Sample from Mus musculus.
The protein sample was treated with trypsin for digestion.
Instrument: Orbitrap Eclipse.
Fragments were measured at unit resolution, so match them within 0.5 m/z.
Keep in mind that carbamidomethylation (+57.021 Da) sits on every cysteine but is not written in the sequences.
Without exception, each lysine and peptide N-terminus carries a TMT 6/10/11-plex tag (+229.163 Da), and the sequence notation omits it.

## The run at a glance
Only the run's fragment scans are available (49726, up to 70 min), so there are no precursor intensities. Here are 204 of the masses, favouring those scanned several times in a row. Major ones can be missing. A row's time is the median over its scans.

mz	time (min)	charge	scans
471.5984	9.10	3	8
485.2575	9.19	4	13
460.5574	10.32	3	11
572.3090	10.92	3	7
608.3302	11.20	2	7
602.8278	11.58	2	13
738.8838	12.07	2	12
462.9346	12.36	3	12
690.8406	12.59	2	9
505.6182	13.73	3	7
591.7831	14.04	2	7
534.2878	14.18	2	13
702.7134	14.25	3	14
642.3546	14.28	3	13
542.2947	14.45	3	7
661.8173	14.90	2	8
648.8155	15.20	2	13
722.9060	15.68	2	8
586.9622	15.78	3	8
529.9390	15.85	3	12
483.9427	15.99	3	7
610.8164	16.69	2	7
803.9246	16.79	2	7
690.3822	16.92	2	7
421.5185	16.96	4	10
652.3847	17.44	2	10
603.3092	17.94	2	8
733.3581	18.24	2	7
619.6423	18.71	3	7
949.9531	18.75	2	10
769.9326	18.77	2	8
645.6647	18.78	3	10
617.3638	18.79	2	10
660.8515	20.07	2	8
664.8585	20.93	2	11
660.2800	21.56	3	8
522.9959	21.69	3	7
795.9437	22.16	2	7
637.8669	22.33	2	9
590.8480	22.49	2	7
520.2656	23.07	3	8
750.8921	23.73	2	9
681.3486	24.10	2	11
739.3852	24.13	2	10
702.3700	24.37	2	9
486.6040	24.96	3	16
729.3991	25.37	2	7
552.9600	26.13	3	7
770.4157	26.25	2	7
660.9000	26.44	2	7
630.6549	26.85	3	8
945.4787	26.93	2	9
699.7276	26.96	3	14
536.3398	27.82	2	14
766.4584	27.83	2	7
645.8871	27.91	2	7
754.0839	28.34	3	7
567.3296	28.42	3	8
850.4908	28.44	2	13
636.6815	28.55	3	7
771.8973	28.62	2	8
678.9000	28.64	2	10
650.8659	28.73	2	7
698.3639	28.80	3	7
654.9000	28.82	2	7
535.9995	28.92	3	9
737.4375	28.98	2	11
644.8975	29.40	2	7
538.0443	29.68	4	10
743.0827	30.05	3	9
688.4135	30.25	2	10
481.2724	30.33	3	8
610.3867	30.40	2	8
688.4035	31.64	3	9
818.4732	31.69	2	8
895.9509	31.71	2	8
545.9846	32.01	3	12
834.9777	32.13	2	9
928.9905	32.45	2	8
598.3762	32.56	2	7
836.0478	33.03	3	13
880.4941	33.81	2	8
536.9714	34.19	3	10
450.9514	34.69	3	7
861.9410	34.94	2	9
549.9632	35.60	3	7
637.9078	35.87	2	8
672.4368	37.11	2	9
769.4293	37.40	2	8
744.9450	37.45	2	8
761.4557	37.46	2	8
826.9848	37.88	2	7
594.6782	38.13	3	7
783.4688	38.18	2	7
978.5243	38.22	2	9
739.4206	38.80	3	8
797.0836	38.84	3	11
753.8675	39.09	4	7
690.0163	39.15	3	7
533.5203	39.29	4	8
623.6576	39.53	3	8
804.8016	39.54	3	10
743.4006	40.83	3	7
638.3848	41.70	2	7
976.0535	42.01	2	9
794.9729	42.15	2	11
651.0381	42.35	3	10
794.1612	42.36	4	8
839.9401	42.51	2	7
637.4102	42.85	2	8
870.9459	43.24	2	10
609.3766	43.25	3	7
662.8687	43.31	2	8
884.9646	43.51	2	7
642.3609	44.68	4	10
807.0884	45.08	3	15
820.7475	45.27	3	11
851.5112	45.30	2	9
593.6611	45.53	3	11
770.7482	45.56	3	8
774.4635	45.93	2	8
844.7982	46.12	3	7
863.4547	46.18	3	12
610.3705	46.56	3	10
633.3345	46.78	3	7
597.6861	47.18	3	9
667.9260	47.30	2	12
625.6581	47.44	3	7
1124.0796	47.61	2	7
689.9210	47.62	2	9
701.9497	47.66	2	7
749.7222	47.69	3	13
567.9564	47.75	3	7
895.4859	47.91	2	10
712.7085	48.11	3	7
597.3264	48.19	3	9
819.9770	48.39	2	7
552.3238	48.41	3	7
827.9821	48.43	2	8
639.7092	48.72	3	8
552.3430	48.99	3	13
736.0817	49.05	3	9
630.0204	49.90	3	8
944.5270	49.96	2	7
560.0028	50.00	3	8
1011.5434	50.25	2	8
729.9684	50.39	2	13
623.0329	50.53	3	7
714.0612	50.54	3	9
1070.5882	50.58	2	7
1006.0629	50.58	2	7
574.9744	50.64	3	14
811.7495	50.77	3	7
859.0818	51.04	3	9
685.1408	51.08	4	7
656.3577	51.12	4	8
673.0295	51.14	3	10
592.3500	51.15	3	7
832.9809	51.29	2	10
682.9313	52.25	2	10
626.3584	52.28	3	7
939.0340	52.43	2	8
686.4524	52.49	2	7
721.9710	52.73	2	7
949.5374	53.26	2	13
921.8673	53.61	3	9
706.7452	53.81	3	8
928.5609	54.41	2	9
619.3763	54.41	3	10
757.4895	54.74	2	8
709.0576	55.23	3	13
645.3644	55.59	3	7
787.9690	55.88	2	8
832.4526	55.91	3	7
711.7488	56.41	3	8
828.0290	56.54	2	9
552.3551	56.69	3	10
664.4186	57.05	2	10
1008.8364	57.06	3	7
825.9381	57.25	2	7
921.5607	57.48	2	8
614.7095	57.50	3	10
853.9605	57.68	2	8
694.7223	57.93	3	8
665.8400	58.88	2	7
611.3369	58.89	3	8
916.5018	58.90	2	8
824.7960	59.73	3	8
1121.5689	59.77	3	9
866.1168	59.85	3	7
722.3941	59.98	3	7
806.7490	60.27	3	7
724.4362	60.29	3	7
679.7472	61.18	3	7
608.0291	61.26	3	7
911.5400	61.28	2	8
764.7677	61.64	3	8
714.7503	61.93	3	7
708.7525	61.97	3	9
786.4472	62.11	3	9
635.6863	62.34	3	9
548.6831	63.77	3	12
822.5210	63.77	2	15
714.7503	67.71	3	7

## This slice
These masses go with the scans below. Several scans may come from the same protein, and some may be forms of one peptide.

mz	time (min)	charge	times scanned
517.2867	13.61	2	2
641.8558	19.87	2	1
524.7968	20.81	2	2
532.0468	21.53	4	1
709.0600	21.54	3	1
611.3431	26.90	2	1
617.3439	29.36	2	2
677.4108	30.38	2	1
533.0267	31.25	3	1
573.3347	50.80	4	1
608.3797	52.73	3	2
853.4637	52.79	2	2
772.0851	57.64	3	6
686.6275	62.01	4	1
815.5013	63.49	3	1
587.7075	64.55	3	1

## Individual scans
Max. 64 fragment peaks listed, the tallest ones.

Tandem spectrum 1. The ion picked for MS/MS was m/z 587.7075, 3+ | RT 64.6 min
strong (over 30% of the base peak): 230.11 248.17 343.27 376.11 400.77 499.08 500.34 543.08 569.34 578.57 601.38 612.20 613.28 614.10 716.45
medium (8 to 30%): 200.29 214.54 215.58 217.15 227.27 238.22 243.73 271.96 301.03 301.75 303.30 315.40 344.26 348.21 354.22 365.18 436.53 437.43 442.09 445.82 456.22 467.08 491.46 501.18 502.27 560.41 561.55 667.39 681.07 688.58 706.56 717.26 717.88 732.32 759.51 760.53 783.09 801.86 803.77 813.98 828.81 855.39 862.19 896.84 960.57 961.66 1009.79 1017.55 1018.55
Fragment ions:
| m/z | ion |
|---|---|
| 376.11 | y1 +K |
| 601.38 | y3 +PQ |
| 343.27 | b1 +L |
| 456.22 | b2 +L |
| 569.34 | b3 +L |
| 716.45 | b4 +F |
| 960.57 | b6 +PF |
| 717.26 | b4 isotope |
Best match: LLLFPFLSPQK
How sure: firm
Protein: Prostacyclin synthase (Ptgis, O35074)

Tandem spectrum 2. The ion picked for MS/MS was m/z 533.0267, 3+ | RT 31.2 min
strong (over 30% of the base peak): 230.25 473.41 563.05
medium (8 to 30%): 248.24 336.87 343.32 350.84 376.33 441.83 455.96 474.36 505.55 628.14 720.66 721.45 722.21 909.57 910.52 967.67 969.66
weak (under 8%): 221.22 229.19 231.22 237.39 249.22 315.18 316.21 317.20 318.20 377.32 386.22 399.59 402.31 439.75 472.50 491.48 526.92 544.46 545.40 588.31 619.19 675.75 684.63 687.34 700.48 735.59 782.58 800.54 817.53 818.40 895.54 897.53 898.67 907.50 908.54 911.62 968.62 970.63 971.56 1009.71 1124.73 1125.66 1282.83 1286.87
Fragment ions:
| m/z | ion |
|---|---|
| 376.33 | y1 +K |
| 473.41 | y2 +P |
| 237.39 | y2++ |
| 588.31 | y3 +D |
| 687.34 | y4 +V |
| 800.54 | y5 +L |
| 897.53 | y6 +P |
| 628.14 | y7++ +K |
| 343.32 | b1 +L |
| 700.48 | b2 +K |
| 350.84 | b2++ |
| 455.96 | b4++ +PL |
| 1009.71 | b5 +V |
| 505.55 | b5++ |
| 1124.73 | b6 +D |
| 563.05 | b6++ |
| 782.58 | y5-H2O |
| 377.32 | y1 isotope |
| 474.36 | y2 isotope |
| 898.67 | y6 isotope |
| 1125.66 | b6 isotope |
Best match: LKPLVDPK
How sure: firm
Protein: Cytochrome P450 2C40 (Cyp2c40, P56657)

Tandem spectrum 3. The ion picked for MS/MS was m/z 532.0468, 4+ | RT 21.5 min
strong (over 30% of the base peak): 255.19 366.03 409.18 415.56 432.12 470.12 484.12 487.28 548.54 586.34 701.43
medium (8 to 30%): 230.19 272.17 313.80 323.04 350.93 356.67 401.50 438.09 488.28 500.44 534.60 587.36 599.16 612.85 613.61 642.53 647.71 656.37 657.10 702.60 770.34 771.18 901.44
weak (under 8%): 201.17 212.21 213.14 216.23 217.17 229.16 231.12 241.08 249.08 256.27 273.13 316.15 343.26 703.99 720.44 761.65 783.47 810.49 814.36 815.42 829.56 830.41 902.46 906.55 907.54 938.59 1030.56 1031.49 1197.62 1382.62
Fragment ions:
| m/z | ion |
|---|---|
| 272.17 | y2 +PR |
| 487.28 | y4 +TN |
| 586.34 | y5 +V |
| 701.43 | y6 +D |
| 814.36 | y7 +L |
| 901.44 | y8 +S |
| 1030.56 | y9 +E |
| 343.26 | b1 +I |
| 350.93 | b2++ +K |
| 829.56 | b3 +E |
| 415.56 | b3++ |
| 484.12 | b4++ +H |
| 548.54 | b5++ +E |
| 656.37 | b7++ +ES |
| 438.09 | b7+++ |
| 770.34 | b9++ +LD |
| 255.19 | y2-NH3 |
| 703.99 | b8-H2O++ |
| 761.65 | b9-H2O++ |
| 938.59 | a4 |
| 612.85 | b6++ or b12-H2O+++ |
| 488.28 | y4 isotope |
| 587.36 | y5 isotope |
| 702.60 | y6 isotope |
| 830.41 | b3 isotope |
| 902.46 | y8 isotope |
Best match: IKEHEESLDVTNPR
How sure: firm
Protein: Cytochrome P450 2C40 (Cyp2c40, P56657)

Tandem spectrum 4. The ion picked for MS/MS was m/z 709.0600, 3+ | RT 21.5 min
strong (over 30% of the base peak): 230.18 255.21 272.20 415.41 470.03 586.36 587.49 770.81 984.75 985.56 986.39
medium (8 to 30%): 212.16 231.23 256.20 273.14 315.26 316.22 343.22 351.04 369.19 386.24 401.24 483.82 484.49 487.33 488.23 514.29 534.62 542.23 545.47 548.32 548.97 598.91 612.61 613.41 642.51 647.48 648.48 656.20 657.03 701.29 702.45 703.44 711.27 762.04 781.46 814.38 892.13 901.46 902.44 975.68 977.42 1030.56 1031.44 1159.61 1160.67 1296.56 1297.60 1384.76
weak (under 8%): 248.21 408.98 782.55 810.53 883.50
Same neutral mass as scan 3, in a different charge state and at about the same time. Recurring here: scan 3's b9++, y2, y4, y5, y6, y7, y8 and y9.
Fragment ions:
| m/z | ion |
|---|---|
| 272.20 | y2 +PR |
| 386.24 | y3 +N |
| 487.33 | y4 +T |
| 586.36 | y5 +V |
| 701.29 | y6 +D |
| 814.38 | y7 +L |
| 901.46 | y8 +S |
| 1030.56 | y9 +E |
| 1159.61 | y10 +E |
| 1296.56 | y11 +H |
| 892.13 | y13++ +KE |
| 343.22 | b1 +I |
| 415.41 | b3++ +KE |
| 483.82 | b4++ +H |
| 548.32 | b5++ +E |
| 770.81 | b9++ |
| 514.29 | b9+++ |
| 255.21 | y2-NH3 |
| 369.19 | y3-NH3 |
| 647.48 | b7-H2O++ |
| 315.26 | a1 |
| 351.04 | b2++ or y6++ |
| 702.45 | y6 isotope |
| 902.44 | y8 isotope |
| 1160.67 | y10 isotope |
| 1297.60 | y11 isotope |
Best match: IKEHEESLDVTNPR
How sure: firm
Protein: Cytochrome P450 2C40 (Cyp2c40, P56657)

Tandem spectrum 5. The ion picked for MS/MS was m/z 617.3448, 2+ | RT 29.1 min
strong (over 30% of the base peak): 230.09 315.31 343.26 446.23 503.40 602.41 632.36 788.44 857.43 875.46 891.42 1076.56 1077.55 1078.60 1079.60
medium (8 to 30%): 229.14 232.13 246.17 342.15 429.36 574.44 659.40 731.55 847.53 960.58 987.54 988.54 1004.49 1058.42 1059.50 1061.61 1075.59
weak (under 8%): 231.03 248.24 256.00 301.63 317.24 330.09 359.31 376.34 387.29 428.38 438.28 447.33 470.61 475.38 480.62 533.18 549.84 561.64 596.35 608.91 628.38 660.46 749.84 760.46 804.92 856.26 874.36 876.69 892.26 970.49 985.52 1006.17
Fragment ions:
| m/z | ion |
|---|---|
| 246.17 | y2 +AR |
| 359.31 | y3 +L |
| 446.23 | y4 +S |
| 632.36 | y6 +GE |
| 731.55 | y7 +V |
| 891.42 | y8 +C |
| 343.26 | b1 +I |
| 503.40 | b2 +C |
| 602.41 | b3 +V |
| 659.40 | b4 +G |
| 788.44 | b5 +E |
| 875.46 | b6 +S |
| 988.54 | b7 +L |
| 1059.50 | b8 +A |
| 229.14 | y2-NH3 |
| 342.15 | y3-NH3 |
| 874.36 | y8-NH3 |
| 857.43 | b6-H2O |
| 970.49 | b7-H2O |
| 315.31 | a1 |
| 475.38 | a2 |
| 574.44 | a3 |
| 760.46 | a5 |
| 960.58 | a7 |
| 447.33 | y4 isotope |
| 660.46 | b4 isotope |
| 892.26 | y8 isotope |
Best match: ICVGESLAR
How sure: firm
Protein: Cytochrome P450 2C40 (Cyp2c40, P56657)

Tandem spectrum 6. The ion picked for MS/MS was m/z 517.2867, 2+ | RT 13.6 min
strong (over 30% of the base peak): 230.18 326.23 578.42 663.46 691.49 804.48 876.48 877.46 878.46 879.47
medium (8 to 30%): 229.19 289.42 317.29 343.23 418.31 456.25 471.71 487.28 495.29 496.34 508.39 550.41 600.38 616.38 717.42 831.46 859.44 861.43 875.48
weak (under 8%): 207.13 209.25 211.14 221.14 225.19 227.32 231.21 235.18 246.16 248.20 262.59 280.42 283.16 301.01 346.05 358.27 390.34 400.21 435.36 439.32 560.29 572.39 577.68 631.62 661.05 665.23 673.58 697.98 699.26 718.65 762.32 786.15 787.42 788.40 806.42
Fragment ions:
| m/z | ion |
|---|---|
| 246.16 | y2 +AR |
| 343.23 | y3 +P |
| 456.25 | y4 +L |
| 616.38 | y5 +C |
| 717.42 | y6 +T |
| 317.29 | b1 +S |
| 418.31 | b2 +T |
| 578.42 | b3 +C |
| 691.49 | b4 +L |
| 788.40 | b5 +P |
| 859.44 | b6 +A |
| 326.23 | y3-NH3 |
| 439.32 | y4-NH3 |
| 400.21 | b2-H2O |
| 560.29 | b3-H2O |
| 390.34 | a2 |
| 550.41 | a3 |
| 831.46 | a6 |
| 508.39 | precursor-H2O++ |
Best match: STCLPAR
How sure: firm
Protein: Polyunsaturated fatty acid lipoxygenase ALOX15 (Alox15, P39654)

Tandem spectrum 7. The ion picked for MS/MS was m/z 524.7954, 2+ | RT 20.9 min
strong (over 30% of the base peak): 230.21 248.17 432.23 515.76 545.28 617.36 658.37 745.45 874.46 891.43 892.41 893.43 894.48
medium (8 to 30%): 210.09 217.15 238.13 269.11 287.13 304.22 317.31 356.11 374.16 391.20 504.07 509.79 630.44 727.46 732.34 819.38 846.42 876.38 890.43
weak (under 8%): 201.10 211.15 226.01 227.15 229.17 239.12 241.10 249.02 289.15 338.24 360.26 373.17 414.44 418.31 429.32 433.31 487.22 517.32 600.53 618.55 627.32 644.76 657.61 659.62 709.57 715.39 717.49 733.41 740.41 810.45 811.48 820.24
Fragment ions:
| m/z | ion |
|---|---|
| 304.22 | y2 +ER |
| 391.20 | y3 +S |
| 617.36 | y5 +LI |
| 732.34 | y6 +D |
| 317.31 | b1 +S |
| 432.23 | b2 +D |
| 545.28 | b3 +L |
| 658.37 | b4 +I |
| 745.45 | b5 +S |
| 874.46 | b6 +E |
| 287.13 | y2-NH3 |
| 373.17 | y3-H2O |
| 374.16 | y3-NH3 |
| 487.22 | y4-NH3 |
| 715.39 | y6-NH3 |
| 727.46 | b5-H2O |
| 289.15 | a1 |
| 517.32 | a3 |
| 630.44 | a4 |
| 846.42 | a6 |
| 515.76 | precursor-H2O++ |
| 433.31 | b2 isotope |
| 618.55 | y5 isotope |
| 733.41 | y6 isotope |
Best match: SDLISER
How sure: firm
Protein: Polyunsaturated fatty acid lipoxygenase ALOX15 (Alox15, P39654)

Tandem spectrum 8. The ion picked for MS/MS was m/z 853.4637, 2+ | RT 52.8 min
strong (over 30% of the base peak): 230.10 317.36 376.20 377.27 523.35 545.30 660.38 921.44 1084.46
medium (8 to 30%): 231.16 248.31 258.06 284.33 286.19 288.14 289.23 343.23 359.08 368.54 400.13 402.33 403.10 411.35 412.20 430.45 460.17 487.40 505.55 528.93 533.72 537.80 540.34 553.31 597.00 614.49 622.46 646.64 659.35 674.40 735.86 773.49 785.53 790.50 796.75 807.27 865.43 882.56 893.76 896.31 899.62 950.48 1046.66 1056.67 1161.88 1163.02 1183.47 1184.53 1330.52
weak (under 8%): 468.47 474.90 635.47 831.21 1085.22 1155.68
Fragment ions:
| m/z | ion |
|---|---|
| 376.20 | y1 +K |
| 523.35 | y2 +F |
| 622.46 | y3 +V |
| 785.53 | y4 +Y |
| 899.62 | y5 +N |
| 1046.66 | y6 +F |
| 317.36 | b1 +S |
| 430.45 | b2 +L |
| 545.30 | b3 +D |
| 660.38 | b4 +D |
| 807.27 | b5 +F |
| 921.44 | b6 +N |
| 1084.46 | b7 +Y |
| 1183.47 | b8 +V |
| 1330.52 | b9 +F |
| 882.56 | y5-NH3 |
| 412.20 | b2-H2O |
| 289.23 | a1 |
| 402.33 | a2 |
| 1155.68 | a8 |
| 1184.53 | b8 isotope |
Best match: SLDDFNYVFK
How sure: firm
Protein: Polyunsaturated fatty acid lipoxygenase ALOX15 (Alox15, P39654)

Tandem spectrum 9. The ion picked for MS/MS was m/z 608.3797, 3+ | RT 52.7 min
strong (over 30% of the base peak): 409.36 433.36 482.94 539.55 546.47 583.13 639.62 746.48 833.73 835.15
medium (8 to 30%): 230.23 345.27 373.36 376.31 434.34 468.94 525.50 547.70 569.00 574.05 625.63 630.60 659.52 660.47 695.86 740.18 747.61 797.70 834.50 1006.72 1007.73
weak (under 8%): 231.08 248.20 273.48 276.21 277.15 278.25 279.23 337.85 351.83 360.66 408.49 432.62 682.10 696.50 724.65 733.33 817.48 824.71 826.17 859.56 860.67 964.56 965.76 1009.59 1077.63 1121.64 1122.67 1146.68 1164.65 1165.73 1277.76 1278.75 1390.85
Fragment ions:
| m/z | ion |
|---|---|
| 376.31 | y1 +K |
| 433.36 | y2 +G |
| 546.47 | y3 +I |
| 659.52 | y4 +L |
| 746.48 | y5 +S |
| 859.56 | y6 +L |
| 1006.72 | y7 +F |
| 1121.64 | y8 +D |
| 740.18 | y9++ +K |
| 345.27 | b1 +D |
| 351.83 | b2++ +K |
| 817.48 | b3 +D |
| 409.36 | b3++ |
| 964.56 | b4 +F |
| 482.94 | b4++ |
| 1077.63 | b5 +L |
| 539.55 | b5++ |
| 1164.65 | b6 +S |
| 583.13 | b6++ |
| 1277.76 | b7 +L |
| 639.62 | b7++ |
| 1390.85 | b8 +I |
| 695.86 | b8++ |
| 724.65 | b9++ +G |
| 1146.68 | b6-H2O |
| 574.05 | b6-H2O++ |
| 630.60 | b7-H2O++ |
| 434.34 | y2 isotope |
| 660.47 | y4 isotope |
| 747.61 | y5 isotope |
| 860.67 | y6 isotope |
| 965.76 | b4 isotope |
| 1007.73 | y7 isotope |
| 1165.73 | b6 isotope |
| 1278.75 | b7 isotope |
Best match: DKDFLSLIGK
How sure: firm
Protein: Cytochrome P450 2C40 (Cyp2c40, P56657)

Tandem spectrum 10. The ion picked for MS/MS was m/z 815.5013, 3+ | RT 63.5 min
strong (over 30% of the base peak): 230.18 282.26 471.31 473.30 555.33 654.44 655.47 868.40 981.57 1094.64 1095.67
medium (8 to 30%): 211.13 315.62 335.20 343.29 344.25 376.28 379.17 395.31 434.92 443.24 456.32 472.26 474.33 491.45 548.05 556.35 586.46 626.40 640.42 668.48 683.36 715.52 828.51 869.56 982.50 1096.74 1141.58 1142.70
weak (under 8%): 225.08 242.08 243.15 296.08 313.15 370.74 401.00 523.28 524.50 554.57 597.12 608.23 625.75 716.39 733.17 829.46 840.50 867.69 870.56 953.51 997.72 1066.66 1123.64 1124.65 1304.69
Fragment ions:
| m/z | ion |
|---|---|
| 376.28 | y1 +K |
| 473.30 | y2 +P |
| 586.46 | y3 +L |
| 715.52 | y4 +E |
| 828.51 | y5 +L |
| 343.29 | b1 +L |
| 471.31 | b2 +Q |
| 683.36 | b4 +PD |
| 370.74 | b5++ +G |
| 868.40 | b6 +Q |
| 434.92 | b6++ |
| 981.57 | b7 +L |
| 491.45 | b7++ |
| 1094.64 | b8 +L |
| 548.05 | b8++ |
| 1304.69 | b10 +PI |
| 456.32 | y2-NH3 |
| 1123.64 | y8-NH3 |
| 443.24 | a2 |
| 840.50 | a6 |
| 1066.66 | a8 |
| 472.26 | b2 isotope |
| 474.33 | y2 isotope |
| 716.39 | y4 isotope |
| 829.46 | y5 isotope |
| 869.56 | b6 isotope |
| 982.50 | b7 isotope |
| 1095.67 | b8 isotope |
Best match: LQPDGQLLPIAIQLELPK
How sure: firm
Protein: Polyunsaturated fatty acid lipoxygenase ALOX15 (Alox15, P39654)

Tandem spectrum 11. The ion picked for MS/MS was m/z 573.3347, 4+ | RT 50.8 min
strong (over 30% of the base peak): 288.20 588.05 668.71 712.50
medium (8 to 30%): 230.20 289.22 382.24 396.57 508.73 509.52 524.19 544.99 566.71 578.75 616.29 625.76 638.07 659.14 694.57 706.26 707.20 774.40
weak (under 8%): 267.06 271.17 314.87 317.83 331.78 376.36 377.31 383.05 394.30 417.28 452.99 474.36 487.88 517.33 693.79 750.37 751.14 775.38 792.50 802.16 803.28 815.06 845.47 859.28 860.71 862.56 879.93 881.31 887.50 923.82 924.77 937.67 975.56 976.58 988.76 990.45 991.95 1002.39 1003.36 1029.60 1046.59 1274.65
Fragment ions:
| m/z | ion |
|---|---|
| 288.20 | y2 +IR |
| 417.28 | y3 +E |
| 508.73 | y6++ +KEI |
| 566.71 | y7++ +D |
| 750.37 | y11++ |
| 815.06 | y12++ +E |
| 331.78 | b3++ +FRE |
| 396.57 | b4++ +E |
| 975.56 | b6 +LA |
| 1046.59 | b7 +A |
| 524.19 | b7++ |
| 1274.65 | b9 +LD |
| 638.07 | b9++ |
| 544.99 | b10+++ +K |
| 588.05 | b11+++ +E |
| 937.67 | b12++ +I |
| 625.76 | b12+++ |
| 668.71 | b13+++ +E |
| 706.26 | b14+++ +I |
| 271.17 | y2-NH3 |
| 774.40 | b4-NH3 |
| 887.50 | b5-NH3 |
| 775.38 | b4-NH3 isotope |
Best match: FREELAALDKEIEIR
How sure: firm
Protein: Polyunsaturated fatty acid lipoxygenase ALOX15 (Alox15, P39654)

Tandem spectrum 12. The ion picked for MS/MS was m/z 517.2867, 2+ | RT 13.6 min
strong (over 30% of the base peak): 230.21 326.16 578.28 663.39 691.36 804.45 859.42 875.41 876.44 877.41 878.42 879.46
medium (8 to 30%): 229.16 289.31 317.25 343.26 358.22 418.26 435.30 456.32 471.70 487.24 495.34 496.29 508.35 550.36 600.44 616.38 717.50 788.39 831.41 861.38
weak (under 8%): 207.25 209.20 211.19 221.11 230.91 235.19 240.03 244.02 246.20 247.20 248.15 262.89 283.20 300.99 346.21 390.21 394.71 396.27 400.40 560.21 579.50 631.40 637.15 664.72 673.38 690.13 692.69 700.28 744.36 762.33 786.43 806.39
The same precursor as scan 6 and at about the same time. Shared peaks include scan 6's b4, b5, b6, y2, y3, y4, y5 and y6.
Fragment ions:
| m/z | ion |
|---|---|
| 246.20 | y2 +AR |
| 343.26 | y3 +P |
| 456.32 | y4 +L |
| 616.38 | y5 +C |
| 717.50 | y6 +T |
| 317.25 | b1 +S |
| 418.26 | b2 +T |
| 578.28 | b3 +C |
| 691.36 | b4 +L |
| 788.39 | b5 +P |
| 859.42 | b6 +A |
| 326.16 | y3-NH3 |
| 560.21 | b3-H2O |
| 673.38 | b4-H2O |
| 289.31 | a1 |
| 390.21 | a2 |
| 550.36 | a3 |
| 508.35 | precursor-H2O++ |
Best match: STCLPAR
How sure: firm
Protein: Polyunsaturated fatty acid lipoxygenase ALOX15 (Alox15, P39654)

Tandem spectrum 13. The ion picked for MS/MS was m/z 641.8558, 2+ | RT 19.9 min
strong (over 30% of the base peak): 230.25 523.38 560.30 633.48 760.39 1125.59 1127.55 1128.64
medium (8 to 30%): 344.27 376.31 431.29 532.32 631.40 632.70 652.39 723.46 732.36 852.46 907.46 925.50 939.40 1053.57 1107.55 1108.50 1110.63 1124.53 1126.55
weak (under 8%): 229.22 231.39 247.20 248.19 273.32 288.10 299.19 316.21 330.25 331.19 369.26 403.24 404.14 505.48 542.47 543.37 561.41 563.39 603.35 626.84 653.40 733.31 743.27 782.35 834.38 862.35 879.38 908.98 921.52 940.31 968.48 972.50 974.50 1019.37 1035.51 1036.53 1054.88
Fragment ions:
| m/z | ion |
|---|---|
| 376.31 | y1 +K |
| 523.38 | y2 +F |
| 652.39 | y3 +E |
| 723.46 | y4 +A |
| 852.46 | y5 +E |
| 939.40 | y6 +S |
| 344.27 | b1 +N |
| 431.29 | b2 +S |
| 560.30 | b3 +E |
| 631.40 | b4 +A |
| 760.39 | b5 +E |
| 907.46 | b6 +F |
| 921.52 | y6-H2O |
| 743.27 | b5-NH3 |
| 316.21 | a1 |
| 403.24 | a2 |
| 532.32 | a3 |
| 603.35 | a4 |
| 732.36 | a5 |
| 879.38 | a6 |
| 632.70 | precursor-H2O++ |
| 561.41 | b3 isotope |
| 653.40 | y3 isotope |
| 940.31 | y6 isotope |
Best match: NSEAEFK
How sure: firm
Protein: Polyunsaturated fatty acid lipoxygenase ALOX15 (Alox15, P39654)

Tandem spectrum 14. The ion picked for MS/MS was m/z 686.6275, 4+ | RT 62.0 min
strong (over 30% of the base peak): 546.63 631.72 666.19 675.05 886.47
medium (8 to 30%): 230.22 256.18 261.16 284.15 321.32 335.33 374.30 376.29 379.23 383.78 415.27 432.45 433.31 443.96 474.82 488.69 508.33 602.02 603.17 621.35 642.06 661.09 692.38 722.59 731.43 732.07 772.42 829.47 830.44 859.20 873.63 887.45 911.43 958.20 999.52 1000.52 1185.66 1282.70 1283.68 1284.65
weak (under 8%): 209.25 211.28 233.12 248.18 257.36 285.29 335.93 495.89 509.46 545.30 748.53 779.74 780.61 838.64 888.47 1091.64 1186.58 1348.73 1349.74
Fragment ions:
| m/z | ion |
|---|---|
| 379.23 | y3 +FGR |
| 508.33 | y4 +E |
| 621.35 | y5 +L |
| 692.38 | y6 +A |
| 829.47 | y7 +H |
| 415.27 | y7++ |
| 886.47 | y8 +G |
| 443.96 | y8++ |
| 999.52 | y9 +L |
| 1185.66 | y10 +W |
| 1282.70 | y11 +P |
| 642.06 | y11++ |
| 335.33 | b4++ |
| 383.78 | b5++ +P |
| 432.45 | b6++ +P |
| 1091.64 | b8 +LD |
| 546.63 | b8++ |
| 631.72 | b10++ +LG |
| 1348.73 | b11 +S |
| 675.05 | b11++ |
| 731.43 | b12++ +I |
| 958.20 | b16++ |
| 722.59 | b12-H2O++ |
| 830.44 | y7 isotope |
| 887.45 | y8 isotope |
| 1000.52 | y9 isotope |
| 1186.58 | y10 isotope |
| 1283.68 | y11 isotope |
| 1349.74 | b11 isotope |
Best match: RPGEPPLDLGSIPWLGHALEFGR
How sure: firm
Protein: Prostacyclin synthase (Ptgis, O35074)

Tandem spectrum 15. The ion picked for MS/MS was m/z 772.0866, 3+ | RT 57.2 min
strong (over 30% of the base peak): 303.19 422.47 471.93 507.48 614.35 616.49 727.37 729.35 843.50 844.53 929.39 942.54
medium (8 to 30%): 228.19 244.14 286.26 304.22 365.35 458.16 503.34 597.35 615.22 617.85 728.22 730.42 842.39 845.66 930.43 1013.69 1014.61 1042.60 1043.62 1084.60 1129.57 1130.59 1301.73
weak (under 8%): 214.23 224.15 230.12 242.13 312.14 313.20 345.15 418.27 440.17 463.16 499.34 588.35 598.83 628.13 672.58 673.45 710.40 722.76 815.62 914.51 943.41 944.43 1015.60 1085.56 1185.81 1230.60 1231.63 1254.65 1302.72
Fragment ions:
| m/z | ion |
|---|---|
| 303.19 | y2 +QR |
| 418.27 | y3 +D |
| 614.35 | y5 +PV |
| 727.37 | y6 +L |
| 842.39 | y7 +D |
| 929.39 | y8 +S |
| 1042.60 | y9 +I |
| 1129.57 | y10 +S |
| 1230.60 | y11 +T |
| 1301.73 | y12 +A |
| 345.15 | b1 +D |
| 503.34 | b3 +GT |
| 729.35 | b5 +IL |
| 365.35 | b5++ |
| 843.50 | b6 +N |
| 942.54 | b7 +V |
| 471.93 | b7++ |
| 1013.69 | b8 +A |
| 507.48 | b8++ |
| 1084.60 | b9 +A |
| 1185.81 | b10 +T |
| 499.34 | y4-H2O |
| 597.35 | y5-NH3 |
| 710.40 | y6-NH3 |
| 1254.65 | b11-H2O |
| 588.35 | a4 |
| 914.51 | a7 |
| 615.22 | y5 isotope |
| 728.22 | y6 isotope |
| 730.42 | b5 isotope |
| 844.53 | b6 isotope |
| 930.43 | y8 isotope |
| 943.41 | b7 isotope |
| 1014.61 | b8 isotope |
| 1085.56 | b9 isotope |
| 1130.59 | y10 isotope |
| 1302.72 | y12 isotope |
Best match: DGTILNVAATSISDLPVDQR
How sure: firm
Protein: Polyunsaturated fatty acid lipoxygenase ALOX15 (Alox15, P39654)

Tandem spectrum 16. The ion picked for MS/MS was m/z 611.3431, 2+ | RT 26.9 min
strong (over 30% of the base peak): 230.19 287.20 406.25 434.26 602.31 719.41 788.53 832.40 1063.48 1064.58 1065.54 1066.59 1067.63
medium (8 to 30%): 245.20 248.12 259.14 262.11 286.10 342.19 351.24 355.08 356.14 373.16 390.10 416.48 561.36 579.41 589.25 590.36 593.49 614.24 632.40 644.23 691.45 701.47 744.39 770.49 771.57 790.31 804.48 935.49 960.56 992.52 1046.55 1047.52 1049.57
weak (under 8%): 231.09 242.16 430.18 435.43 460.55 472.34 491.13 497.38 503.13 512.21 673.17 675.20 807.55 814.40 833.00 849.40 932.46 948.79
Fragment ions:
| m/z | ion |
|---|---|
| 262.11 | y2 +SR |
| 390.10 | y3 +Q |
| 590.36 | y5 +SL |
| 691.45 | y6 +T |
| 788.53 | y7 +P |
| 935.49 | y8 +F |
| 287.20 | b1 +G |
| 434.26 | b2 +F |
| 632.40 | b4 +PT |
| 719.41 | b5 +S |
| 832.40 | b6 +L |
| 960.56 | b7 +Q |
| 1047.52 | b8 +S |
| 245.20 | y2-NH3 |
| 373.16 | y3-NH3 |
| 701.47 | b5-H2O |
| 814.40 | b6-H2O |
| 259.14 | a1 |
| 406.25 | a2 |
| 804.48 | a6 |
| 602.31 | precursor-H2O++ |
| 435.43 | b2 isotope |
Best match: GFPTSLQSR
How sure: firm
Protein: Polyunsaturated fatty acid lipoxygenase ALOX15 (Alox15, P39654)

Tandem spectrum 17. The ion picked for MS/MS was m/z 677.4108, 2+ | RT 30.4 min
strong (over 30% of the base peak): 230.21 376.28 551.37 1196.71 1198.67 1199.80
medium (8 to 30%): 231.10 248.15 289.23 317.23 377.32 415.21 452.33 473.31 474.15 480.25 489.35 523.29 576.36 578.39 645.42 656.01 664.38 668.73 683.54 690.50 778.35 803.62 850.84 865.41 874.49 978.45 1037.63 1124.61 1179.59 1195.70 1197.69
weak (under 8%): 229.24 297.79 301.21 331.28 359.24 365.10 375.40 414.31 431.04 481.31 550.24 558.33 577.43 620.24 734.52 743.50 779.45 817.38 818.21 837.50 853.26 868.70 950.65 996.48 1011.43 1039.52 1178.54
Fragment ions:
| m/z | ion |
|---|---|
| 376.28 | y1 +K |
| 489.35 | y2 +I |
| 576.36 | y3 +S |
| 690.50 | y4 +N |
| 803.62 | y5 +I |
| 874.49 | y6 +A |
| 1037.63 | y7 +Y |
| 317.23 | b1 +S |
| 480.25 | b2 +Y |
| 551.37 | b3 +A |
| 664.38 | b4 +I |
| 778.35 | b5 +N |
| 865.41 | b6 +S |
| 978.45 | b7 +I |
| 359.24 | y1-NH3 |
| 558.33 | y3-H2O |
| 289.23 | a1 |
| 452.33 | a2 |
| 523.29 | a3 |
| 837.50 | a6 |
| 950.65 | a7 |
| 668.73 | precursor-H2O++ |
| 377.32 | y1 isotope |
| 481.31 | b2 isotope |
| 577.43 | y3 isotope |
| 779.45 | b5 isotope |
Best match: SYAINSIK
How sure: firm
Protein: Prostacyclin synthase (Ptgis, O35074)

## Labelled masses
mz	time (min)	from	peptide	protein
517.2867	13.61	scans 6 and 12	STCLPAR	Alox15
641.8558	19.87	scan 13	NSEAEFK	Alox15
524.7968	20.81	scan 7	SDLISER	Alox15
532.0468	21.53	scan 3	IKEHEESLDVTNPR	Cyp2c40
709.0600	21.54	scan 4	IKEHEESLDVTNPR	Cyp2c40
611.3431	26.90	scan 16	GFPTSLQSR	Alox15
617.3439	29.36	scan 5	ICVGESLAR	Cyp2c40
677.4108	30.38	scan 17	SYAINSIK	Ptgis
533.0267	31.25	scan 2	LKPLVDPK	Cyp2c40
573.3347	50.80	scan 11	FREELAALDKEIEIR	Alox15
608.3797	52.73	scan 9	DKDFLSLIGK	Cyp2c40
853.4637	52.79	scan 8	SLDDFNYVFK	Alox15
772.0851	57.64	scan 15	DGTILNVAATSISDLPVDQR	Alox15
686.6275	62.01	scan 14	RPGEPPLDLGSIPWLGHALEFGR	Ptgis
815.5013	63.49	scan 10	LQPDGQLLPIAIQLELPK	Alox15
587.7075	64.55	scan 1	LLLFPFLSPQK	Ptgis

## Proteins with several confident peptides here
- Scans 1, 14 and 17: 3 peptides of Prostacyclin synthase (Ptgis, O35074). These scans cover residues 27-49, 384-394 and 446-453 of its 501 residues.
- Scans 2, 3, 4, 5 and 9: 4 peptides of Cytochrome P450 2C40 (Cyp2c40, P56657). These scans cover residues 191-200, 248-261, 434-442 and 458-465 of its 491 residues.
- Scans 6, 7, 8, 10, 11, 12, 13, 15 and 16: 8 peptides of Polyunsaturated fatty acid lipoxygenase ALOX15 (Alox15, P39654). These scans cover residues 44-50, 147-166, 200-209, 245-251, 306-323, 406-412, 515-523 and 627-641 of its 663 residues.